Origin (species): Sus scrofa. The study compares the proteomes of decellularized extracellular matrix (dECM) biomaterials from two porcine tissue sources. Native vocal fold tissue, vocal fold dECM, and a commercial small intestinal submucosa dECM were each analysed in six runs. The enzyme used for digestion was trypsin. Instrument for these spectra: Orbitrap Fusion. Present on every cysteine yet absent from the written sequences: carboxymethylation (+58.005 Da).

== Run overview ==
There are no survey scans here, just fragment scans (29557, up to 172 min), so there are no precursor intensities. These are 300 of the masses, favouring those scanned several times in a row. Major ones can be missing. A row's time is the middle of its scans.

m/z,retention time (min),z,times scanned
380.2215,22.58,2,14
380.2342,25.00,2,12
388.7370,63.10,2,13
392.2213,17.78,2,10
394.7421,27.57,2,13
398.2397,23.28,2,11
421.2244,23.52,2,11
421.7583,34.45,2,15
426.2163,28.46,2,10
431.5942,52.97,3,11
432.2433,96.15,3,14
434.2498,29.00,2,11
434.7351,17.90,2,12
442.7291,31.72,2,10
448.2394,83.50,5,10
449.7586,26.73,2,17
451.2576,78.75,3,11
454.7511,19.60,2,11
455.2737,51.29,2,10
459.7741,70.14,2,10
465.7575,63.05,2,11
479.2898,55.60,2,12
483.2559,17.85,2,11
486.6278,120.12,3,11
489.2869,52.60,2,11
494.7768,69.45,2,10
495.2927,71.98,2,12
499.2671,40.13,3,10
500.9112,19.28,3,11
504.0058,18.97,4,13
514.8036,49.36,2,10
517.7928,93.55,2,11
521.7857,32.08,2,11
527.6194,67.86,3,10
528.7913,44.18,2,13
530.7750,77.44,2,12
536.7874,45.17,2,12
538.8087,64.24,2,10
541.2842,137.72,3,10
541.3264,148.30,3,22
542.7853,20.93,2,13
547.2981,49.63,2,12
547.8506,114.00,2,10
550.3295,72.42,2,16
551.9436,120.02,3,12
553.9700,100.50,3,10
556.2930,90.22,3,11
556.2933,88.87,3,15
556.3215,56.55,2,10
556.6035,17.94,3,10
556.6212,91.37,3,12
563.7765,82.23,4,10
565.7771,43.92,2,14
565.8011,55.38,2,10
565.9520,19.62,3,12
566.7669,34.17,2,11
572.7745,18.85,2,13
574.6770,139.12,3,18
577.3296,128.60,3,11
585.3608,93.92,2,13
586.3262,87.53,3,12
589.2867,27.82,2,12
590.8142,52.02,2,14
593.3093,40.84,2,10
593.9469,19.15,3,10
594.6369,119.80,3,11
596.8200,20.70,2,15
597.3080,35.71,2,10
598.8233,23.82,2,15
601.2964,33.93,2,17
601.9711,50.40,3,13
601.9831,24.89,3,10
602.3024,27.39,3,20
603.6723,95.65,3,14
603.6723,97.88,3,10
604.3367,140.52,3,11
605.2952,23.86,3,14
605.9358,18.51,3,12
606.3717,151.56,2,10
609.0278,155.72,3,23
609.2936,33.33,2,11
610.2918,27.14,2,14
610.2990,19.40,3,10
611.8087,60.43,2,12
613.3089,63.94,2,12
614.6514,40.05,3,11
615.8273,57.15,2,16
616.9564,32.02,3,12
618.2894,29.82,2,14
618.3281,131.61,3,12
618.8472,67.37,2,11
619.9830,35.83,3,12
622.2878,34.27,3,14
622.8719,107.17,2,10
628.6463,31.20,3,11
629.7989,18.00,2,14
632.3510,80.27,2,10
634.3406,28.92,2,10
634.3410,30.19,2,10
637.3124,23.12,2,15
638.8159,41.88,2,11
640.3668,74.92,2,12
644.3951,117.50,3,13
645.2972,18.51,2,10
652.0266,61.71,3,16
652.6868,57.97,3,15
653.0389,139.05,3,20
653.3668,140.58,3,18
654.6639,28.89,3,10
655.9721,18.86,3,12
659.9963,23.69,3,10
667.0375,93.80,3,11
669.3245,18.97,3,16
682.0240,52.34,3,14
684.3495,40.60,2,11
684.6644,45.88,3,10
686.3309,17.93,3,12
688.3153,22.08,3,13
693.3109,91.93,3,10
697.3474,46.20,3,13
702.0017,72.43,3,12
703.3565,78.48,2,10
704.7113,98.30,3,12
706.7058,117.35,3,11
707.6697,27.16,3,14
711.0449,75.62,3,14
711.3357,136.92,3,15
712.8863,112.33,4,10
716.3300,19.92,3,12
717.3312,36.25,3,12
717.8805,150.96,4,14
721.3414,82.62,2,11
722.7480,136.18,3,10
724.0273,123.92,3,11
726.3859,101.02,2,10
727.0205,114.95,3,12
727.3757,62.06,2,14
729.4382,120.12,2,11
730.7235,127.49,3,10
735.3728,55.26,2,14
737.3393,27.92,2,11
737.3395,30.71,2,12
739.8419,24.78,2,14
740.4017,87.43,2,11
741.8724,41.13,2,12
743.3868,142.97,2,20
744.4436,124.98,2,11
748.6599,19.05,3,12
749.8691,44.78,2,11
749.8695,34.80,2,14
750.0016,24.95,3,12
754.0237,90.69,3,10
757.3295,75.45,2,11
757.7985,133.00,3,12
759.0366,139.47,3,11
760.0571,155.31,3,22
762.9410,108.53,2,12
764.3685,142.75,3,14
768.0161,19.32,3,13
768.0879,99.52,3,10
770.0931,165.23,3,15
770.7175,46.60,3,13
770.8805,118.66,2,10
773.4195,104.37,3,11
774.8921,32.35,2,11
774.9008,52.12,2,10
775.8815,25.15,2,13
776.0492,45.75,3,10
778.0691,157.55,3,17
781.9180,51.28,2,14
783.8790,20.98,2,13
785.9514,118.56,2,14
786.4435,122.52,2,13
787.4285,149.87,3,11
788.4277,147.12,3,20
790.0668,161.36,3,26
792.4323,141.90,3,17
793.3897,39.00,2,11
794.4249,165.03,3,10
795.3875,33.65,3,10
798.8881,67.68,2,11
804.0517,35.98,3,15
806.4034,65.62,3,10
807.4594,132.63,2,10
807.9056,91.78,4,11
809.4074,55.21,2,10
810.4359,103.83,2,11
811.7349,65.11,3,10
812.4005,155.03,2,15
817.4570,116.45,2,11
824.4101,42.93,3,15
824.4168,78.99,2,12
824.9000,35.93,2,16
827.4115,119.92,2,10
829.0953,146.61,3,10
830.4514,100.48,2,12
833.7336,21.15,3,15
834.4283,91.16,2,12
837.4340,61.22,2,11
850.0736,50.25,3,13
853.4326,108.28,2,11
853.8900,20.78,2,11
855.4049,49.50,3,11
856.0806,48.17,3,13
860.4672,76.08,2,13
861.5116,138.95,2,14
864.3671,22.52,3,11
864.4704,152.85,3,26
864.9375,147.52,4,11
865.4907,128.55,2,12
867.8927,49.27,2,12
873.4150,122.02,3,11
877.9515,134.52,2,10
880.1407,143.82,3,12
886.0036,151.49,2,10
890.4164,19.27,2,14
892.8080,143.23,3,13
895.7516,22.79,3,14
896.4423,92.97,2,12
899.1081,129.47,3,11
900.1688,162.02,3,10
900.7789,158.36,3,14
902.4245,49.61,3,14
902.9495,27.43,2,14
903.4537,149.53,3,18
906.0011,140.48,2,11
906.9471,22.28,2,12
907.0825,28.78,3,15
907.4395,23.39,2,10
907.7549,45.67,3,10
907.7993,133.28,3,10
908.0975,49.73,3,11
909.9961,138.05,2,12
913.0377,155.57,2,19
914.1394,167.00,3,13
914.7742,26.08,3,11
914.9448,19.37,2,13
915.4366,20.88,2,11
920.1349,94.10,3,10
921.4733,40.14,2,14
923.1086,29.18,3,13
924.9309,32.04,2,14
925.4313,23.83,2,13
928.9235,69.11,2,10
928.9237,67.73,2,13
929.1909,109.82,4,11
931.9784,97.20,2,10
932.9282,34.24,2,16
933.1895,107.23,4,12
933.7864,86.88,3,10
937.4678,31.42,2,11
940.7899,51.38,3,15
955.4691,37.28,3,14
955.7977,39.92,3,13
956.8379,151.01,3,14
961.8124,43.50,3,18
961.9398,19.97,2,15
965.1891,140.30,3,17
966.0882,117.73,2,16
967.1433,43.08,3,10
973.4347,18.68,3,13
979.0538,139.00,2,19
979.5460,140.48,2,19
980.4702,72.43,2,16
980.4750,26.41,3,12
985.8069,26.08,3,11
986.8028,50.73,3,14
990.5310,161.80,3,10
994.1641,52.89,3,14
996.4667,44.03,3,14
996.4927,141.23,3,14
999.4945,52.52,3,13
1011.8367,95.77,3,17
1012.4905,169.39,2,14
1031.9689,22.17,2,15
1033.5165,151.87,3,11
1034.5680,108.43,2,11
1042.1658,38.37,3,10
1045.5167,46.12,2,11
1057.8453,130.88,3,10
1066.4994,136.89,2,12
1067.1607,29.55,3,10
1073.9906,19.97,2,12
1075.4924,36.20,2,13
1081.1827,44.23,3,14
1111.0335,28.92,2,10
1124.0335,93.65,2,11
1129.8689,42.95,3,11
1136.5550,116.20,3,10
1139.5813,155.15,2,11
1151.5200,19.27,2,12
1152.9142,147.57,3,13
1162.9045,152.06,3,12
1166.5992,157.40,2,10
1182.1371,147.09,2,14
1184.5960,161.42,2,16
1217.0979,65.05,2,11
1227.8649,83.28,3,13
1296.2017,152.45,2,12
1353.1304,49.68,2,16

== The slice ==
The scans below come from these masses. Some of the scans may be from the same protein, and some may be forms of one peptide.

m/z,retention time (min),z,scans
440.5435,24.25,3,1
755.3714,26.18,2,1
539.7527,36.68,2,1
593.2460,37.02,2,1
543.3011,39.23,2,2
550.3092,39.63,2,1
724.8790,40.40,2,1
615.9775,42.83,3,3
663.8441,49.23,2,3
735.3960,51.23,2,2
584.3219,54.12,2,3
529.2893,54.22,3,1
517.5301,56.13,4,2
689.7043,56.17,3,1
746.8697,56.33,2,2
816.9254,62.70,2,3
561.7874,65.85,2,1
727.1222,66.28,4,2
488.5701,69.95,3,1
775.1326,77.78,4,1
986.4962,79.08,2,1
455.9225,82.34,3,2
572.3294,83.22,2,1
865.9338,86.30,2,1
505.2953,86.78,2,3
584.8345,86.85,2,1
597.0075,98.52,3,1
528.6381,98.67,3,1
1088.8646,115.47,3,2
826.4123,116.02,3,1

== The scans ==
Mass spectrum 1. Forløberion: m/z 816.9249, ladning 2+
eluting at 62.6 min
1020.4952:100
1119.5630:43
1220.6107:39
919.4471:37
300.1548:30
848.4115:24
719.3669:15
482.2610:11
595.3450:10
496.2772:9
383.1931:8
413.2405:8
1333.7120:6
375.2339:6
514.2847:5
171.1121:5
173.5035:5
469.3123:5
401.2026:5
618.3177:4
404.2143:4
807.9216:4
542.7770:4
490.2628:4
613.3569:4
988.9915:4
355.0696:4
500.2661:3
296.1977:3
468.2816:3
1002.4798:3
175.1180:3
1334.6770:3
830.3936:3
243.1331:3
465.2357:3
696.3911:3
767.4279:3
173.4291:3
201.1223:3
Sequence: LGELTVTAETQDSLR
Assignment confidence: 99%
Assigned peaks: 1020.50 [y9], 1119.56 [y10], 1220.61 [y11], 919.45 [y8], 300.15 [b3], 848.41 [y7], 719.37 [y6], 595.35 [b6-H2O], 496.28 [b5-H2O], 413.24 [b4], 1333.71 [y12], 375.23 [y3], 514.28 [b5], 171.11 [b2], 401.20 [int GELT], 618.32 [y5], 807.92 [p-H2O++], 490.26 [y4], 613.36 [b6], 1002.48 [y9-H2O], 175.12 [y1], 830.39 [y7-H2O], 243.13 [int EL], 696.39 [b7-H2O], 767.43 [b8-H2O], 201.12 [int TV]

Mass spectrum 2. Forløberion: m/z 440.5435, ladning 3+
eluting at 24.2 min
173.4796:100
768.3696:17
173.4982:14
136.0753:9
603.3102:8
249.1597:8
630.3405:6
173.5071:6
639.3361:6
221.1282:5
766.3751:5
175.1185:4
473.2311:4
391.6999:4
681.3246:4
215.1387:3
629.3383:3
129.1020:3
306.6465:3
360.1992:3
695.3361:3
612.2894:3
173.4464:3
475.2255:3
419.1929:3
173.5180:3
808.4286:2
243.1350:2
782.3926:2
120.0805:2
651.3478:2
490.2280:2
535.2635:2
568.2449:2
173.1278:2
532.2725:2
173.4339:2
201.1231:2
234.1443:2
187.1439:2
Sequence: M[Oxidation]NLYGLHDGQR
Assignment confidence: 90%
Assigned peaks: 136.08 [imm Y], 175.12 [y1], 473.23 [y8++], 391.70 [y7++], 306.65 [y5++], 360.20 [y3], 612.29 [y5], 475.23 [y4], 782.39 [y7]

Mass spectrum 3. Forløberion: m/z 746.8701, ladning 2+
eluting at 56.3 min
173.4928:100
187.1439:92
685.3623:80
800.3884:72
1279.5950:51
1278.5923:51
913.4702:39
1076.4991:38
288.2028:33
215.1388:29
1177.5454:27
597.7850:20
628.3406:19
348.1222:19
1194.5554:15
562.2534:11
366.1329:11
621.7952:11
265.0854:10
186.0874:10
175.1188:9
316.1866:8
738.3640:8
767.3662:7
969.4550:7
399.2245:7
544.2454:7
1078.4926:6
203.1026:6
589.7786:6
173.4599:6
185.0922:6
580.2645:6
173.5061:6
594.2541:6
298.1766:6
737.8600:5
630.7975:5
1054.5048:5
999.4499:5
Sequence: TITTM[Dioxidation]IDGPQDLR
Assignment confidence: 90%
Assigned peaks: 187.14 [a2], 685.36 [y6], 800.39 [y7], 1279.60 [y11 iso1], 1278.59 [y11], 913.47 [y8], 1076.50 [y9], 288.20 [y2], 215.14 [b2], 1177.55 [y10], 628.34 [y5], 348.12 [int TTM[Dioxidation]-H2O], 562.25 [b5-H2O], 366.13 [int TTM[Dioxidation]], 265.09 [int TM[Dioxidation]], 175.12 [y1], 316.19 [b3], 738.36 [p-H2O++ iso1], 399.22 [b4-H2O], 203.10 [int TT], 185.09 [int TT-H2O], 580.26 [b5], 298.18 [b3-H2O], 737.86 [p-H2O++], 630.80 [y11-H2O++]

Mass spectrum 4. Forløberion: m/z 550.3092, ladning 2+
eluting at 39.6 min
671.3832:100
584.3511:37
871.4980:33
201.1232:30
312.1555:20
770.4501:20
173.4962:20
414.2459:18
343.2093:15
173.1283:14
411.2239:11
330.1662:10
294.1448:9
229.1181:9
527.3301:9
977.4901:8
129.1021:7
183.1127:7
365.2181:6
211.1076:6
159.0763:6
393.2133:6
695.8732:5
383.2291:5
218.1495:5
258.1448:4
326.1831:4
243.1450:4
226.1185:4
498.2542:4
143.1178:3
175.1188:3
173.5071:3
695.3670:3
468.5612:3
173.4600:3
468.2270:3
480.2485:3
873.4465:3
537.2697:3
Sequence: EVTVSGLAPAR
Assignment confidence: 99%
Assigned peaks: 671.38 [y7], 584.35 [y6], 871.50 [y9], 201.12 [a2], 312.16 [b3-H2O], 770.45 [y8], 414.25 [y4], 343.21 [y3], 411.22 [b4-H2O], 330.17 [b3], 229.12 [b2], 527.33 [y5], 211.11 [b2-H2O], 258.14 [int SGL], 326.18 [y3-NH3], 498.25 [b5-H2O], 175.12 [y1]

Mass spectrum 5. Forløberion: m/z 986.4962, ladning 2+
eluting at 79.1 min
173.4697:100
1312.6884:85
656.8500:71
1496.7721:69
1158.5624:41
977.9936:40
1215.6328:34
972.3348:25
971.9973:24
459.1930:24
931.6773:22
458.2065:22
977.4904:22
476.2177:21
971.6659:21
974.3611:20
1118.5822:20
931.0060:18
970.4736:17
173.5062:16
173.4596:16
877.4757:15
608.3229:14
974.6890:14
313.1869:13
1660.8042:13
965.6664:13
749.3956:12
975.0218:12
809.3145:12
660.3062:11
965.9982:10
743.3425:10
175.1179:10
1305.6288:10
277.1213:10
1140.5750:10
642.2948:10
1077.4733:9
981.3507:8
Sequence: QALM[Dioxidation]PSPPPGSPYELSLR
Assignment confidence: 40%
Other possibilities: other (60%)
Assigned peaks: 1312.69 [y12], 656.85 [y12++], 1496.77 [y14], 977.99 [p-H2O++ iso1], 1215.63 [y11], 459.19 [b4-NH3], 458.21 [b4-H2O], 977.49 [p-H2O++], 476.22 [b4], 1118.58 [y10], 877.48 [y7], 608.32 [y11++], 313.19 [b3], 660.31 [b6], 175.12 [y1], 277.12 [int LM[Dioxidation]], 642.29 [b6-H2O]

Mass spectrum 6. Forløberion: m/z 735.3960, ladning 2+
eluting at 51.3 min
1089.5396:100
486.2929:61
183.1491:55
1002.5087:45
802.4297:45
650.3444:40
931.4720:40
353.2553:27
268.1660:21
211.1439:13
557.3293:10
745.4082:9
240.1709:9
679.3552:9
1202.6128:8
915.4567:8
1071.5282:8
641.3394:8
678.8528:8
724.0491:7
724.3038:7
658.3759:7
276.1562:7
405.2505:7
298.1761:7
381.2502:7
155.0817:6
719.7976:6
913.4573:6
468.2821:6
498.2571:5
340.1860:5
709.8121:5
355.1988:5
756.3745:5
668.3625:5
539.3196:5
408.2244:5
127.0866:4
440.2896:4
Sequence: LGPISAEGSTAPLEK
Assignment confidence: 99%
Assigned peaks: 1089.54 [y11], 486.29 [y4], 183.15 [int PI-CO], 1002.51 [y10], 802.43 [y8], 650.34 [y13++], 931.47 [y9], 353.26 [a4], 268.17 [b3], 211.14 [int PI], 557.33 [y5], 745.41 [y7], 240.17 [a3], 679.36 [y14++ iso1], 1202.61 [y12], 1071.53 [y11-H2O], 678.85 [y14++], 658.38 [y6], 276.16 [y2], 298.18 [int PIS], 381.25 [b4], 155.08 [int GP], 913.46 [b10], 468.28 [b5], 498.26 [int PISAE], 340.19 [int PLE], 355.20 [int GPIS], 668.36 [b7], 539.32 [b6], 127.09 [int GP-CO], 440.29 [a5]

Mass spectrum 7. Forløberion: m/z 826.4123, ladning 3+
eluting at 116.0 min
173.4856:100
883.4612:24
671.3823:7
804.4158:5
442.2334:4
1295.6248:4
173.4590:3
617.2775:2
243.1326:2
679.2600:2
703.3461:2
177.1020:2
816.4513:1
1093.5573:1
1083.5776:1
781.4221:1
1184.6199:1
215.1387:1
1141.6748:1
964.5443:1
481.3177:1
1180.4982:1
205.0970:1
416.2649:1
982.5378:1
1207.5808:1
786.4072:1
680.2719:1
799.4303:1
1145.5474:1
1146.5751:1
Sequence: GFEESEPLSGFLTTVPDGPTQLR
Assignment confidence: 90%
Assigned peaks: 883.46 [y8], 671.38 [y6], 442.23 [y8++], 679.26 [b6], 177.10 [a2], 1083.58 [y10], 1184.62 [y11], 1180.50 [b11], 205.10 [b2], 416.26 [y3], 982.54 [y9], 786.41 [y7]

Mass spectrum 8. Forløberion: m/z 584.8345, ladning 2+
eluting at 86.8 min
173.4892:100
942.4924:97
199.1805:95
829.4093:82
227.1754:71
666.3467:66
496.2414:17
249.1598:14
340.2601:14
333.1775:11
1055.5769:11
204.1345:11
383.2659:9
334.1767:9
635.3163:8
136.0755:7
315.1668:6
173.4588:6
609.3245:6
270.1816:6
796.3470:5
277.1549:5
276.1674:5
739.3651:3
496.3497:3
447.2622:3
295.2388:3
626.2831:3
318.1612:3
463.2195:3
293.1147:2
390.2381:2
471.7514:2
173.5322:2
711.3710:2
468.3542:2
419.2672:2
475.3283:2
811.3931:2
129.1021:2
Sequence: LLLYGLYEGK
Assignment confidence: 99%
Assigned peaks: 942.49 [y8], 199.18 [a2], 829.41 [y7], 227.18 [b2], 666.35 [y6], 496.24 [y4], 249.16 [int LY-CO], 340.26 [b3], 333.18 [y3], 1055.58 [y9], 204.13 [y2], 334.18 [int LYG], 136.08 [imm Y], 315.17 [y3-H2O], 609.32 [y5], 277.15 [int LY], 447.26 [int LLYG], 463.22 [int GLYE], 293.11 [int YE], 390.24 [int LLY], 471.75 [y8++], 811.39 [y7-H2O], 129.10 [y1-H2O]

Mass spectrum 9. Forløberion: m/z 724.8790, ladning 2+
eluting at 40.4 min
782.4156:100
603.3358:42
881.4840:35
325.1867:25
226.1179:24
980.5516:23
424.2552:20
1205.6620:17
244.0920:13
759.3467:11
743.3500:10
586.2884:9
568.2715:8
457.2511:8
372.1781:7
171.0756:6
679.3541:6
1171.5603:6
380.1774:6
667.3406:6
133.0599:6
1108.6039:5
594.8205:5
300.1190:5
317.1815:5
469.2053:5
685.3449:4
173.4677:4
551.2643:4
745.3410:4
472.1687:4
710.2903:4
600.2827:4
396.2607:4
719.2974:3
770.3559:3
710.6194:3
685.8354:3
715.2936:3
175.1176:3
Sequence: DQPQVVPVEGPQR
Assignment confidence: 99%
Assigned peaks: 782.42 [y7], 603.34 [y11++], 881.48 [y8], 325.19 [int PQV], 226.12 [int QP], 980.55 [y9], 424.26 [int PQVV], 1205.66 [y11], 244.09 [b2], 586.29 [y5], 568.27 [b5], 457.25 [y4], 667.34 [b6], 1108.60 [y10], 594.82 [y11-NH3++], 469.21 [b4], 175.12 [y1]

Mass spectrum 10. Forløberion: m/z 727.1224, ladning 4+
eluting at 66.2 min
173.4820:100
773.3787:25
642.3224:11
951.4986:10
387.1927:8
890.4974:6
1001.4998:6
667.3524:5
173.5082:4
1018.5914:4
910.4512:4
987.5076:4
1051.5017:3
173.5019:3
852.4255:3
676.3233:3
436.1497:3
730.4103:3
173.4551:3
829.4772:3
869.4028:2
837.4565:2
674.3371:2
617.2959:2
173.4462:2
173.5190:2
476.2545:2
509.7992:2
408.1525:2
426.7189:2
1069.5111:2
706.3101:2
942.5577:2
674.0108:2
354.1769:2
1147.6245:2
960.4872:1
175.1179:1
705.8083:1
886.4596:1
Sequence: DAQGRPQVVPVKGDENEVTIPGLESDR
Assignment confidence: 90%
Assigned peaks: 773.38 [y7], 951.50 [b9], 387.19 [y7++], 1001.50 [b19-H2O++], 910.45 [b17++], 987.51 [y9], 852.43 [b8], 676.32 [y6], 476.25 [b9++], 426.72 [b8++], 674.01 [b19+++], 1147.62 [b11], 175.12 [y1], 886.46 [y8]

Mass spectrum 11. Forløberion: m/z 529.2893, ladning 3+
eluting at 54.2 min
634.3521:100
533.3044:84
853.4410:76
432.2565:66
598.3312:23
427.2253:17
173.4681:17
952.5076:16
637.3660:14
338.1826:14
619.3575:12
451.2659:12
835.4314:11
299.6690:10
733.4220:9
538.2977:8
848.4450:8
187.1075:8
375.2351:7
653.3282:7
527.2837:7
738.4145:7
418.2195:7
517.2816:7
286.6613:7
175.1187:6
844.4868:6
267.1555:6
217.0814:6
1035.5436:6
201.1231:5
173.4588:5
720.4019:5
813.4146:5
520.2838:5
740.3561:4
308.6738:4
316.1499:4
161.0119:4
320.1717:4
Sequence: LSHLSVTDVTTGSLR
Assignment confidence: 99%
Assigned peaks: 634.35 [y6], 533.30 [y5], 853.44 [b8], 432.26 [y4], 427.23 [b8++], 952.51 [b9], 637.37 [b6], 338.18 [b3], 619.36 [b6-H2O], 451.27 [b4], 835.43 [b8-H2O], 733.42 [y7], 538.30 [b5], 848.45 [y8], 187.11 [int SV], 375.24 [y3], 527.28 [b10++], 738.41 [b7], 418.22 [b8-H2O++], 175.12 [y1], 267.16 [y5++], 217.08 [int TD], 1035.54 [b10-H2O], 201.12 [b2], 720.40 [b7-H2O], 520.28 [b5-H2O], 308.67 [y6-H2O++], 316.15 [int VTD], 320.17 [b3-H2O]

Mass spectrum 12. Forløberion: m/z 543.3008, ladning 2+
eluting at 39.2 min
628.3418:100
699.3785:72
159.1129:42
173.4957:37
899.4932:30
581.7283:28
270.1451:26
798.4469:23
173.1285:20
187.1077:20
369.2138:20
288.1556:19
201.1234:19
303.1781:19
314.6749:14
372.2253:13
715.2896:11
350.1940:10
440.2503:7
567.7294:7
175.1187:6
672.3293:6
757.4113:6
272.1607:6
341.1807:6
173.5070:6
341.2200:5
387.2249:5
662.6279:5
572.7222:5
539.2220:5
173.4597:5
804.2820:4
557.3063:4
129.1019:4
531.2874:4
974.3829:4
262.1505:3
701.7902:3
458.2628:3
Sequence: SVTVAPLDAGR
Assignment confidence: 99%
Assigned peaks: 628.34 [y6], 699.38 [y7], 159.11 [a2], 899.49 [y9], 270.15 [b3-H2O], 798.45 [y8], 173.13 [int VT-CO], 187.11 [b2], 369.21 [b4-H2O], 288.16 [b3], 201.12 [int VT], 303.18 [y3], 314.67 [y6++], 350.19 [y7++], 440.25 [b5-H2O], 175.12 [y1], 272.16 [int TVA], 387.22 [b4], 531.29 [y5], 458.26 [b5]

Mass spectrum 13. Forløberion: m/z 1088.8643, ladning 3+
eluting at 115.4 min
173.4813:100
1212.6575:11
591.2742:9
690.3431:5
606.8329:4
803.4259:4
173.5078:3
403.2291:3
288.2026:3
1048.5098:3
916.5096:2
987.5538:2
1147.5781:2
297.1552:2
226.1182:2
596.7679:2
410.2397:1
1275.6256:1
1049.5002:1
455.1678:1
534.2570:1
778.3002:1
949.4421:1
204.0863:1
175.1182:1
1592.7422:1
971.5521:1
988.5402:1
Sequence: VAQGPFDSFVVQYQDADGQPQALLVGGDQSK
Assignment confidence: 90%
Assigned peaks: 1212.66 [y12], 591.27 [y6], 690.34 [y7], 606.83 [y12++], 803.43 [y8], 1048.51 [b10], 916.51 [y9], 987.55 [y10], 1147.58 [b11], 297.16 [int PQA], 410.24 [int PQAL], 1275.63 [b12], 534.26 [y5], 949.44 [b9]

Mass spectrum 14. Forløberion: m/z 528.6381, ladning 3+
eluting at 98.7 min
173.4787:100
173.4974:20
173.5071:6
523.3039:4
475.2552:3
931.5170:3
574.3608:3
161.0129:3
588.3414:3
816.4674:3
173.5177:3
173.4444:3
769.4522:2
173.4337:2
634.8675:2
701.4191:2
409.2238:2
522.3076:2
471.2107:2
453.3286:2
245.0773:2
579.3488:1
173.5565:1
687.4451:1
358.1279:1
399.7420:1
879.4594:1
Sequence: QAVQILDELADKLK
Assignment confidence: 90%
Assigned peaks: 931.52 [y8], 574.36 [y5], 634.87 [y11-NH3++], 409.22 [b4-H2O], 522.31 [b5-H2O], 579.35 [y10++], 687.45 [y6], 399.74 [y7-H2O++], 879.46 [b8-H2O]

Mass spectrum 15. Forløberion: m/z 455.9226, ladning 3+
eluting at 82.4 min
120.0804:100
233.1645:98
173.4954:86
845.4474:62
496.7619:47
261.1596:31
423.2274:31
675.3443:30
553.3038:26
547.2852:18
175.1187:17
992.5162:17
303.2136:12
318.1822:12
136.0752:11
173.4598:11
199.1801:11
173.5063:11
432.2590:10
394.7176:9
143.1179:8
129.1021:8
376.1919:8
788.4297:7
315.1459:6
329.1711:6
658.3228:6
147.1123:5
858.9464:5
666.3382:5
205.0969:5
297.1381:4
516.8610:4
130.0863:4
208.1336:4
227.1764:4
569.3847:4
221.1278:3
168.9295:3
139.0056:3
Sequence: FLLFGLQDEKR
Assignment confidence: 99%
Assigned peaks: 120.08 [imm F], 233.16 [a2], 845.45 [y7], 496.76 [y8++], 261.16 [b2], 423.23 [y7++], 675.34 [y5], 553.30 [y9++], 547.29 [y4], 175.12 [y1], 992.52 [y8], 303.21 [y2], 318.18 [int LFG], 199.18 [int LL-CO], 432.26 [y3], 394.72 [y6++], 788.43 [y6], 329.17 [y5-H2O++], 658.32 [y5-NH3], 205.10 [int FG], 227.18 [int LL]

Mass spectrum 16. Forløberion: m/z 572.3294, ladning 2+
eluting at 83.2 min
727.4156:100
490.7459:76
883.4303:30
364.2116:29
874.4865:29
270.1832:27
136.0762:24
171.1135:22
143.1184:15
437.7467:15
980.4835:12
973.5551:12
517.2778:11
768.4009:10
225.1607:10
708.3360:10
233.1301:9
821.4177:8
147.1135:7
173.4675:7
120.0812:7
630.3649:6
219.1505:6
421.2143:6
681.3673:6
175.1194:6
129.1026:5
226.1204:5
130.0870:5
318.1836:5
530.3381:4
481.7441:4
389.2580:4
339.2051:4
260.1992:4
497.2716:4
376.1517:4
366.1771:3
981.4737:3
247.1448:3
Sequence: VAVFPIGIGDR
Assignment confidence: 99%
Assigned peaks: 727.42 [y7], 364.21 [y7++], 874.49 [y8], 270.18 [b3], 171.11 [b2], 143.12 [a2], 437.75 [y8++], 973.56 [y9], 517.28 [y5], 120.08 [imm F], 630.36 [y6], 219.15 [int VF-CO], 175.12 [y1], 318.18 [int AVF], 247.14 [int VF]

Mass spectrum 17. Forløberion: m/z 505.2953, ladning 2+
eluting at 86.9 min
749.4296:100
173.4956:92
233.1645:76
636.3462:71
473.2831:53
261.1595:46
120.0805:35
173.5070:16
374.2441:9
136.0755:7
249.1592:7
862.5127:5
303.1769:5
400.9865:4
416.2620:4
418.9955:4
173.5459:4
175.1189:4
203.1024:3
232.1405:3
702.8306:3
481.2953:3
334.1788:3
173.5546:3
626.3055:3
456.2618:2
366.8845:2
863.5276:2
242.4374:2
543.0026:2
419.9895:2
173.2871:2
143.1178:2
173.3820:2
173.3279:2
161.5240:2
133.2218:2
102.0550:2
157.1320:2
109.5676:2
Sequence: FLLYGLAGR
Assignment confidence: 99%
Assigned peaks: 749.43 [y7], 233.16 [a2], 636.35 [y6], 473.28 [y5], 261.16 [b2], 120.08 [imm F], 374.24 [b3], 136.08 [imm Y], 862.51 [y8], 303.18 [y3], 416.26 [y4], 175.12 [y1], 232.14 [y2], 334.18 [int LYG]

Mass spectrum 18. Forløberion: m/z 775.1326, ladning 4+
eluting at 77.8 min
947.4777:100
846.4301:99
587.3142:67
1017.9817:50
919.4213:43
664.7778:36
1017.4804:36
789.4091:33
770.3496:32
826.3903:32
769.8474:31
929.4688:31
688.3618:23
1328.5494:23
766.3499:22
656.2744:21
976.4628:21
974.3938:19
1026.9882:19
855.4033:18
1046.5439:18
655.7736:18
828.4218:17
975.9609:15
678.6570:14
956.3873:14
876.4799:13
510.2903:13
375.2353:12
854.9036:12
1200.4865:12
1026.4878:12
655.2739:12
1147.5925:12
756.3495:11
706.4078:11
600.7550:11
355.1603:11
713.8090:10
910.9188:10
Sequence: EEPHHQESPEQPLLGELTVTGTTPDSLR
Assignment confidence: 99%
Assigned peaks: 947.48 [y9], 846.43 [y8], 587.31 [y5], 1017.98 [b18-NH3++], 919.42 [b16++], 664.78 [b11++], 1017.48 [b18-H2O++], 789.41 [y7], 770.35 [b13++ iso1], 826.39 [b14++], 769.85 [b13++], 929.47 [y9-H2O], 688.36 [y6], 1328.55 [b11], 656.27 [b11-H2O++ iso1], 976.46 [b17++ iso1], 974.39 [b8], 1026.99 [b18++ iso1], 855.40 [b15++ iso1], 1046.54 [y10], 655.77 [b11-H2O++], 828.42 [y8-H2O], 975.96 [b17++], 956.39 [b8-H2O], 876.48 [y17-H2O++], 510.29 [int PLLGE], 375.24 [y3], 854.90 [b15++], 1200.49 [b10], 1026.49 [b18++], 1147.59 [y11], 600.76 [b10++], 355.16 [int PEQ]

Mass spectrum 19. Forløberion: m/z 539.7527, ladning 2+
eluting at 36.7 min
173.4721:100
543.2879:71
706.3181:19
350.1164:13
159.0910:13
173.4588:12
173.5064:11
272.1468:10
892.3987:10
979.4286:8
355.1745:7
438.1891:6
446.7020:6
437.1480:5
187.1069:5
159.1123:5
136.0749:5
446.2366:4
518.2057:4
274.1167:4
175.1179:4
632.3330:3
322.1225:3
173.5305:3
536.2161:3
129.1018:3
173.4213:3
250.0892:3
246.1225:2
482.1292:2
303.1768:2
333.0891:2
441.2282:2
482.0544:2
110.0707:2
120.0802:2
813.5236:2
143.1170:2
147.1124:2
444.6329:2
Sequence: VSWM[Dioxidation]PPSSR
Assignment confidence: 90%
Assigned peaks: 543.29 [y5], 706.32 [y6], 350.12 [int WM[Dioxidation]], 159.09 [imm W], 272.15 [y5++], 892.40 [y7], 979.43 [y8], 355.17 [b3-H2O], 438.19 [y7-NH3++], 446.70 [y7++], 437.15 [int SWM[Dioxidation]], 187.11 [b2], 159.11 [a2], 446.24 [y4], 518.21 [b4-H2O], 274.12 [int SW], 175.12 [y1], 322.12 [int WM[Dioxidation]-CO], 536.22 [b4], 246.12 [int SW-CO]

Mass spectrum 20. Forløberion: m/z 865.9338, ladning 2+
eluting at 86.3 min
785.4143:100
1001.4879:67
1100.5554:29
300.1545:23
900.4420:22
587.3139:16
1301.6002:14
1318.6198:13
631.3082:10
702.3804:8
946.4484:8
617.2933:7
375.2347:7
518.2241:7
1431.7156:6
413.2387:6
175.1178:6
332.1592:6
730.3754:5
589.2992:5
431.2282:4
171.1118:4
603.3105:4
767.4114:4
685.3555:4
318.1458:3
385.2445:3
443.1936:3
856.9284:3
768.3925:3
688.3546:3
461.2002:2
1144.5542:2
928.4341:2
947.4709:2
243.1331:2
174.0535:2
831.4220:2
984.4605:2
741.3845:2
Sequence: LGELW[Dioxidation]VTDPTPDSLR
Assignment confidence: 90%
Assigned peaks: 785.41 [y7], 1001.49 [y9], 1100.56 [y10], 300.15 [b3], 900.44 [y8], 587.31 [y5], 1301.60 [y11-NH3], 1318.62 [y11], 631.31 [b5], 702.38 [a6], 946.45 [b8], 375.23 [y3], 518.22 [int GELW[Dioxidation]], 1431.72 [y12], 413.24 [b4], 175.12 [y1], 332.16 [int LW[Dioxidation]], 730.38 [b6], 431.23 [int LW[Dioxidation]V], 171.11 [b2], 603.31 [a5], 318.15 [int W[Dioxidation]V], 385.24 [a4], 443.19 [int ELW[Dioxidation]-H2O], 856.93 [p-H2O++], 768.39 [y7-NH3], 688.35 [y6], 461.20 [int ELW[Dioxidation]], 1144.55 [b10], 928.43 [b8-H2O], 243.13 [int EL], 831.42 [b7], 984.46 [y9-NH3]

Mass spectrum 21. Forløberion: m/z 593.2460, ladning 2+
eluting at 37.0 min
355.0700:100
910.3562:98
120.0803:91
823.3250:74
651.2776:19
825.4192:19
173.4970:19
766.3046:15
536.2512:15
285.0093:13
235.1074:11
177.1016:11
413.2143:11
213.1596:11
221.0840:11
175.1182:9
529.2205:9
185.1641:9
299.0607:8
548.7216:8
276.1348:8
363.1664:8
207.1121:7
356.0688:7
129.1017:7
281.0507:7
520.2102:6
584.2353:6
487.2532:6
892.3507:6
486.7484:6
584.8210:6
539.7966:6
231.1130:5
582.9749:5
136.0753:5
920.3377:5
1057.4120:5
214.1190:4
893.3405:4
Sequence: AGFSGDDCSLR
Assignment confidence: 99%
Assigned peaks: 910.36 [y8], 120.08 [imm F], 823.33 [y7], 651.28 [y5], 766.30 [y6], 536.25 [y4], 235.11 [int FS], 175.12 [y1], 529.22 [y9++], 548.72 [y10-H2O++], 276.13 [b3], 363.17 [b4], 207.11 [int FS-CO], 520.21 [y9-H2O++], 584.24 [p-H2O++], 892.35 [y8-H2O]

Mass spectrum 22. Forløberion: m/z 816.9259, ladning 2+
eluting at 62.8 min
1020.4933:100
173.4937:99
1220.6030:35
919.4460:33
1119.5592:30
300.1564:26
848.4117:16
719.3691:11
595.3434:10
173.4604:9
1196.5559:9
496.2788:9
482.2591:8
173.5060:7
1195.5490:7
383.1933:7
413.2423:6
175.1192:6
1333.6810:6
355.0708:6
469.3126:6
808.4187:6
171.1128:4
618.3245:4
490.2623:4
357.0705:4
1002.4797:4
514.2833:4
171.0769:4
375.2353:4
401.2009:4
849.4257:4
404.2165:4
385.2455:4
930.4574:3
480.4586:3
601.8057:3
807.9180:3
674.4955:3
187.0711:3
Same precursor as scan 1 and at about the same time. The peaks in common include scan 1's y4, y5, y6, y7, y8, y9, y10 and y11.
Sequence: LGELTVTAETQDSLR
Assignment confidence: 99%
Assigned peaks: 1020.49 [y9], 1220.60 [y11], 919.45 [y8], 1119.56 [y10], 300.16 [b3], 848.41 [y7], 719.37 [y6], 595.34 [b6-H2O], 496.28 [b5-H2O], 413.24 [b4], 175.12 [y1], 1333.68 [y12], 808.42 [p-NH3++], 171.11 [b2], 618.32 [y5], 490.26 [y4], 1002.48 [y9-H2O], 514.28 [b5], 375.24 [y3], 401.20 [int GELT], 385.25 [a4], 601.81 [y11-H2O++], 807.92 [p-H2O++], 187.07 [int GE]

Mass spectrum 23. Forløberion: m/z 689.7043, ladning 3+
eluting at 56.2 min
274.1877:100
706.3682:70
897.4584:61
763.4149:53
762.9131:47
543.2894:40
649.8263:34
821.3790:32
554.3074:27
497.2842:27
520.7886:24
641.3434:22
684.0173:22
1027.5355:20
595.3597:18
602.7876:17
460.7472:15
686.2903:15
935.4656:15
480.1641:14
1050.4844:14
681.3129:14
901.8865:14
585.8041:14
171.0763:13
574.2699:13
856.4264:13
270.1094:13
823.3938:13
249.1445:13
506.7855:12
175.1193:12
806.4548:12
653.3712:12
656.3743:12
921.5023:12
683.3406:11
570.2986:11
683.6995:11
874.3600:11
Sequence: LRVPEGPGPHEELLPGDVR
Assignment confidence: 90%
Assigned peaks: 274.19 [y2], 706.37 [b13++], 897.46 [b17++], 763.41 [b14++ iso1], 762.91 [b14++], 543.29 [y5], 649.83 [b12++], 520.79 [b10++], 684.02 [p-NH3+++], 1027.54 [y9], 595.36 [b5], 270.11 [int PGD], 175.12 [y1], 806.45 [b8], 656.37 [y6], 683.70 [p-H2O+++]

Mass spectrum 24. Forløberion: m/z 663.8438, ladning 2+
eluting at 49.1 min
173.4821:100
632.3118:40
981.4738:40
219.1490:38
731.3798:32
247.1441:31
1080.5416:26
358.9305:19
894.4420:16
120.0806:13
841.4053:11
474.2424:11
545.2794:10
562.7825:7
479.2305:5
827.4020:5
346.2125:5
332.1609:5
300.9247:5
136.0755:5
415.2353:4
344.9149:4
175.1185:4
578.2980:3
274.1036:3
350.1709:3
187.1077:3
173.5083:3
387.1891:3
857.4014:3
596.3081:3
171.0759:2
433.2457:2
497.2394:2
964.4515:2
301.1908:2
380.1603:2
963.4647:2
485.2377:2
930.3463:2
Sequence: FVVSYVSAGNQR
Assignment confidence: 99%
Assigned peaks: 632.31 [y6], 981.47 [y9], 219.15 [a2], 731.38 [y7], 247.14 [b2], 1080.54 [y10], 894.44 [y8], 120.08 [imm F], 474.24 [y4], 545.28 [y5], 346.21 [b3], 332.16 [int VSY-H2O], 136.08 [imm Y], 415.24 [b4-H2O], 175.12 [y1], 578.30 [b5-H2O], 350.17 [int VSY], 187.11 [int VS], 596.31 [b5], 433.25 [b4], 964.45 [y9-NH3], 963.46 [y9-H2O]

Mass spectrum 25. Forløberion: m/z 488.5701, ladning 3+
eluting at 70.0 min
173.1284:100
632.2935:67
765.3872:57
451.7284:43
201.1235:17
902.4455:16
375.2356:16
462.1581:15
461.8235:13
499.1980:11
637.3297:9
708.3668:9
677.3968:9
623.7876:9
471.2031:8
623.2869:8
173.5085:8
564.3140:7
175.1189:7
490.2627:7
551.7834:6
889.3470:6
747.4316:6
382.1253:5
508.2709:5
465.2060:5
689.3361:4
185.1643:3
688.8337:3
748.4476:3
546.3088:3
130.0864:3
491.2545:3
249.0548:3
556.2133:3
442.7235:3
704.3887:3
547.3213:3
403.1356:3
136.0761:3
Sequence: SLCSLHGAFDLSR
Assignment confidence: 99%
Assigned peaks: 173.13 [a2], 632.29 [y11++], 765.39 [y7], 451.73 [y8++], 201.12 [b2], 902.45 [y8], 375.24 [y3], 499.20 [int CSLH], 637.33 [y5], 708.37 [y6], 623.79 [y11-H2O++ iso1], 623.29 [y11-H2O++], 175.12 [y1], 490.26 [y4], 551.78 [y10++], 508.27 [y9++], 689.34 [y12++ iso1], 688.83 [y12++], 249.05 [int CS], 442.72 [y8-H2O++]

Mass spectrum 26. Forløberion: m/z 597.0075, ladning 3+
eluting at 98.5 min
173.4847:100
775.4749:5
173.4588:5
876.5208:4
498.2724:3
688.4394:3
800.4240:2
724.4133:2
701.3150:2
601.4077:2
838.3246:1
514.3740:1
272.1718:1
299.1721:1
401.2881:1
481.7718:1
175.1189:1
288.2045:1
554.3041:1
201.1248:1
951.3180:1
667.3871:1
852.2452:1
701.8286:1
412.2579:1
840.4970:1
Sequence: LGQLTATDITSSSLLLR
Assignment confidence: 99%
Assigned peaks: 775.47 [y7], 876.52 [y8], 688.44 [y6], 800.42 [b8], 601.41 [y5], 514.37 [y4], 299.17 [b3], 401.29 [y3], 175.12 [y1], 288.20 [y2], 667.39 [b7-H2O], 412.26 [b4]

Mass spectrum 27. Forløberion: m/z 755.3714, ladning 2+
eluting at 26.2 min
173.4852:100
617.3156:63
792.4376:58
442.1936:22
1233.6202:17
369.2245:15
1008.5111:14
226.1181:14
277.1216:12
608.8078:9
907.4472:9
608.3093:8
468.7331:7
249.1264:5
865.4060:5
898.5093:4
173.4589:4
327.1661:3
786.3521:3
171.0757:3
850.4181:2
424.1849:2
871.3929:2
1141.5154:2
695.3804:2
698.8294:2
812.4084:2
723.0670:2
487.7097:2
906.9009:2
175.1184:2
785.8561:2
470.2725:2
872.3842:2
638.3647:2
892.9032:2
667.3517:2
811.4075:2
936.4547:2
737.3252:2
Sequence: IM[Dioxidation]PQTDPGPATPPR
Assignment confidence: 90%
Assigned peaks: 617.32 [y12++], 792.44 [y8], 442.19 [int PQTD], 1233.62 [y12], 369.22 [y3], 1008.51 [y10], 226.12 [int PQ], 277.12 [b2], 608.81 [y12-NH3++], 608.31 [y12-H2O++], 249.13 [a2], 327.17 [int PQT], 1141.52 [b11], 695.38 [y7], 698.83 [y13++], 175.12 [y1], 470.27 [y4], 872.38 [b8], 638.36 [y6]

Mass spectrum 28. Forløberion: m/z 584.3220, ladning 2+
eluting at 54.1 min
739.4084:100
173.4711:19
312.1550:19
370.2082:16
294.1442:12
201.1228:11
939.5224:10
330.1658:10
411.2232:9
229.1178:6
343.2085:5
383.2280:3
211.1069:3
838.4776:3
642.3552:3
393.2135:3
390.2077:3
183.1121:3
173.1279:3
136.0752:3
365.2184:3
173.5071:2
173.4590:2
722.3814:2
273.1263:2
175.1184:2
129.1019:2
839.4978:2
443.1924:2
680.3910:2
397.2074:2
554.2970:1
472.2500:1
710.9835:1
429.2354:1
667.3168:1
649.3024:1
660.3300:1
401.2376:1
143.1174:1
Sequence: EVTVPGLEPAR
Assignment confidence: 99%
Assigned peaks: 739.41 [y7], 312.16 [b3-H2O], 370.21 [y7++], 201.12 [a2], 939.52 [y9], 330.17 [b3], 411.22 [b4-H2O], 229.12 [b2], 343.21 [y3], 211.11 [b2-H2O], 838.48 [y8], 642.36 [y6], 722.38 [y7-NH3], 175.12 [y1], 397.21 [int PGLE], 472.25 [y4], 429.24 [b4], 401.24 [a4]

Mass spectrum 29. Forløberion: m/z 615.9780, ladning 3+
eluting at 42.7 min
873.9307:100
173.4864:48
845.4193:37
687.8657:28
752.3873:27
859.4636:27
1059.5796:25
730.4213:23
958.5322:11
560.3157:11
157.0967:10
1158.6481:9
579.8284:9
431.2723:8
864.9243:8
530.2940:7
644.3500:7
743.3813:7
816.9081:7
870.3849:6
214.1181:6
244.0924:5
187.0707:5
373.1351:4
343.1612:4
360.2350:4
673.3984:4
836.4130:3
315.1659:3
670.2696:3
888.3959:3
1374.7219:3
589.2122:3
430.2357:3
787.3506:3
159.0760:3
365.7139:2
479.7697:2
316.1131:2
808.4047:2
Sequence: VGGEESEVTVEGLEAGRK
Assignment confidence: 99%
Assigned peaks: 873.93 [y17++], 845.42 [y16++], 687.87 [y13++], 752.39 [y14++], 859.46 [y8], 1059.58 [y10], 730.42 [y7], 958.53 [y9], 560.32 [y5], 157.10 [b2], 1158.65 [y11], 579.83 [y11++], 431.27 [y4], 864.92 [y17-H2O++], 530.29 [y10++], 644.35 [y12++], 743.38 [y14-H2O++], 816.91 [y15++], 870.38 [b9-H2O], 214.12 [b3], 244.09 [int GGE], 187.07 [int GE], 373.14 [int GGEE], 343.16 [b4], 360.24 [y3], 673.40 [y6], 836.41 [y16-H2O++], 315.17 [a4], 670.27 [b7-H2O], 888.40 [b9], 1374.72 [y13], 430.24 [y8++], 787.35 [b8], 159.08 [int GE-CO], 365.71 [y7++], 479.77 [y9++], 316.11 [int GEE]

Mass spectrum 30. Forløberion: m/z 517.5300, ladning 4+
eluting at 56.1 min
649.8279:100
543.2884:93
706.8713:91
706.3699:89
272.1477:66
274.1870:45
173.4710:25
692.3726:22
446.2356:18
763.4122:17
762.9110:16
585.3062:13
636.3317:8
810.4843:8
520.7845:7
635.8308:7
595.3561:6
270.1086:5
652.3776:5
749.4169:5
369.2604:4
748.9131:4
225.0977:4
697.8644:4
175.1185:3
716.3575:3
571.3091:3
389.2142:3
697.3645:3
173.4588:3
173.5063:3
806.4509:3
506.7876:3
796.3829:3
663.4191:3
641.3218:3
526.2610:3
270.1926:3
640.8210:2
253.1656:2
Same neutral mass as scan 23, at another charge and at about the same time. Shared peaks include that scan's b8, b10++, b12++, b13++, b14++, y1, y2 and y5.
Sequence: LRVPEGPGPHEELLPGDVR
Assignment confidence: 99%
Assigned peaks: 649.83 [b12++], 543.29 [y5], 706.87 [b13++ iso1], 706.37 [b13++], 272.15 [y5++], 274.19 [y2], 446.24 [y4], 763.41 [b14++ iso1], 762.91 [b14++], 585.31 [b11++], 520.78 [b10++], 595.36 [b5], 270.11 [int PGD], 652.38 [b6], 369.26 [b3], 697.86 [b13-H2O++ iso1], 175.12 [y1], 389.21 [y3], 697.36 [b13-H2O++], 806.45 [b8], 641.32 [b12-H2O++ iso1], 526.26 [y5-NH3], 270.19 [b2], 640.82 [b12-H2O++], 253.17 [b2-NH3]

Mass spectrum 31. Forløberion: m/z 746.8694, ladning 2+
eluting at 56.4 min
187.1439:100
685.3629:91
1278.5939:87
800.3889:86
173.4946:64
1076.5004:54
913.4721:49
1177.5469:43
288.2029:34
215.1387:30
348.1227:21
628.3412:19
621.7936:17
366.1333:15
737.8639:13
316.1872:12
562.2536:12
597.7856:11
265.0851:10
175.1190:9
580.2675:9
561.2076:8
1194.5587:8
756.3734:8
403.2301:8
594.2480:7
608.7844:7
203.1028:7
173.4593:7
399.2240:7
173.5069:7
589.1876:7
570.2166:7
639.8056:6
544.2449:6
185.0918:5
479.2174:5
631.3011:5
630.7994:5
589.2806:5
Same precursor as scan 3 and at about the same time. The peaks in common include that scan's y2, y5, y6, y7, y8, y9, y10 and y11.
Sequence: TITTM[Dioxidation]IDGPQDLR
Assignment confidence: 90%
Assigned peaks: 187.14 [a2], 685.36 [y6], 1278.59 [y11], 800.39 [y7], 1076.50 [y9], 913.47 [y8], 1177.55 [y10], 288.20 [y2], 215.14 [b2], 348.12 [int TTM[Dioxidation]-H2O], 628.34 [y5], 366.13 [int TTM[Dioxidation]], 737.86 [p-H2O++], 316.19 [b3], 562.25 [b5-H2O], 265.09 [int TM[Dioxidation]], 175.12 [y1], 580.27 [b5], 403.23 [y3], 203.10 [int TT], 399.22 [b4-H2O], 639.81 [y11++], 185.09 [int TT-H2O], 479.22 [int ITTM[Dioxidation]], 631.30 [y11-H2O++ iso1], 630.80 [y11-H2O++], 589.28 [y10++]

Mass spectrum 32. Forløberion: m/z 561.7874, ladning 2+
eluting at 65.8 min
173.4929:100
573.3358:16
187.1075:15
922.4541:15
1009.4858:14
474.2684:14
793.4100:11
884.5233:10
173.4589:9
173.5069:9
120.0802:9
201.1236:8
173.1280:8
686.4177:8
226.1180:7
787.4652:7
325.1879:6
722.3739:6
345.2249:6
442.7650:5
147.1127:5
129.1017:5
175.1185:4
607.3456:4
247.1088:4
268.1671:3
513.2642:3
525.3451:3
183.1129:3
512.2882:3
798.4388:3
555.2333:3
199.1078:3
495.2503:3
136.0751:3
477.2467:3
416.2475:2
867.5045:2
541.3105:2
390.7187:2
Sequence: LSEADFEALK
Assignment confidence: 99%
Assigned peaks: 922.45 [y8], 1009.49 [y9], 793.41 [y7], 120.08 [imm F], 201.12 [b2], 173.13 [a2], 722.37 [y6], 147.11 [y1], 129.10 [y1-H2O], 607.35 [y5], 183.11 [b2-H2O]

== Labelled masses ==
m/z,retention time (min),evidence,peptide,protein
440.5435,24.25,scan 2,M[Oxidation]NLYGLHDGQR,Tenascin-X (A0A8D1Y3U0)
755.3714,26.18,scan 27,IM[Dioxidation]PQTDPGPATPPR,Tenascin-X (A0A8D1Y3U0)
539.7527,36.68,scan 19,VSWM[Dioxidation]PPSSR,Tenascin-X (A0A8D1Y3U0)
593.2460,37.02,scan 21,AGFSGDDCSLR,Tenascin-X (A0A8D1Y3U0)
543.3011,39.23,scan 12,SVTVAPLDAGR,Tenascin-X (A0A8D1Y3U0)
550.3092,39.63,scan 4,EVTVSGLAPAR,Tenascin-X (A0A8D1Y3U0)
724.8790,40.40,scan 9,DQPQVVPVEGPQR,Tenascin-X (A0A8D1Y3U0)
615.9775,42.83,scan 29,VGGEESEVTVEGLEAGRK,Tenascin-X (A0A8D1Y3U0)
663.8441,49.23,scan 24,FVVSYVSAGNQR,Tenascin-X (A0A8D1Y3U0)
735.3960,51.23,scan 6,LGPISAEGSTAPLEK,Tenascin-X (A0A8D1Y3U0)
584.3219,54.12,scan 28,EVTVPGLEPAR,Tenascin-X (A0A8D1Y3U0)
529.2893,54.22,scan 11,LSHLSVTDVTTGSLR,Tenascin-X (A0A8D1Y3U0)
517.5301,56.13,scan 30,LRVPEGPGPHEELLPGDVR,Tenascin-X (A0A8D1Y3U0)
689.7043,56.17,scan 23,LRVPEGPGPHEELLPGDVR,Tenascin-X (A0A8D1Y3U0)
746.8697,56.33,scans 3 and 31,TITTM[Dioxidation]IDGPQDLR,Tenascin-X (A0A8D1Y3U0)
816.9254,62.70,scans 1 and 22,LGELTVTAETQDSLR,Tenascin-X (A0A8D1Y3U0)
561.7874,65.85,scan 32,LSEADFEALK,VWF
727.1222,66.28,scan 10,DAQGRPQVVPVKGDENEVTIPGLESDR,Tenascin-X (A0A8D1Y3U0)
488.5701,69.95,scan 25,SLCSLHGAFDLSR,Tenascin-X (A0A8D1Y3U0)
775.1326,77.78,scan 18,EEPHHQESPEQPLLGELTVTGTTPDSLR,Tenascin-X (A0A8D1Y3U0)
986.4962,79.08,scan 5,QALM[Dioxidation]PSPPPGSPYELSLR (only a guess),"Tenascin-X (A0A8D1Y3U0), if the peptide is right"
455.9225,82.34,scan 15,FLLFGLQDEKR,Tenascin-X (A0A8D1Y3U0)
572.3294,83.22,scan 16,VAVFPIGIGDR,VWF
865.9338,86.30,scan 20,LGELW[Dioxidation]VTDPTPDSLR,Tenascin-X (A0A8D1Y3U0)
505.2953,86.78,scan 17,FLLYGLAGR,Tenascin-X (A0A8D1Y3U0)
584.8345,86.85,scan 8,LLLYGLYEGK,Tenascin-X (A0A8D1Y3U0)
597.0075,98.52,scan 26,LGQLTATDITSSSLLLR,Tenascin-X (A0A8D1Y3U0)
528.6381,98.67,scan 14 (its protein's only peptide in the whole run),QAVQILDELADKLK,Endophilin-A2 (A0A8D0Z3F9) (rests on one peptide)
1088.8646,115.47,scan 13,VAQGPFDSFVVQYQDADGQPQALLVGGDQSK,Tenascin-X (A0A8D1Y3U0)
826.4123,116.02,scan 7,GFEESEPLSGFLTTVPDGPTQLR,a variant or close relative of Tenascin-X (A0A8D1Y3U0)

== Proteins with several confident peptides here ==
- Scans 1, 2, 3, 4, 6, 7, 8, 9, 10, 11, 12, 13, 15, 17, 18, 19, 20, 21, 22, 23, 24, 25, 26, 27, 28, 29, 30 and 31: 25 peptides of Tenascin-X (A0A8D1Y3U0) or of its close relatives. Scan 5 may belong here too.
- Scans 16 and 32: 2 peptides of von Willebrand factor (VWF, Q28833). These scans cover residues 958-967 and 1489-1499 of its 2482 residues.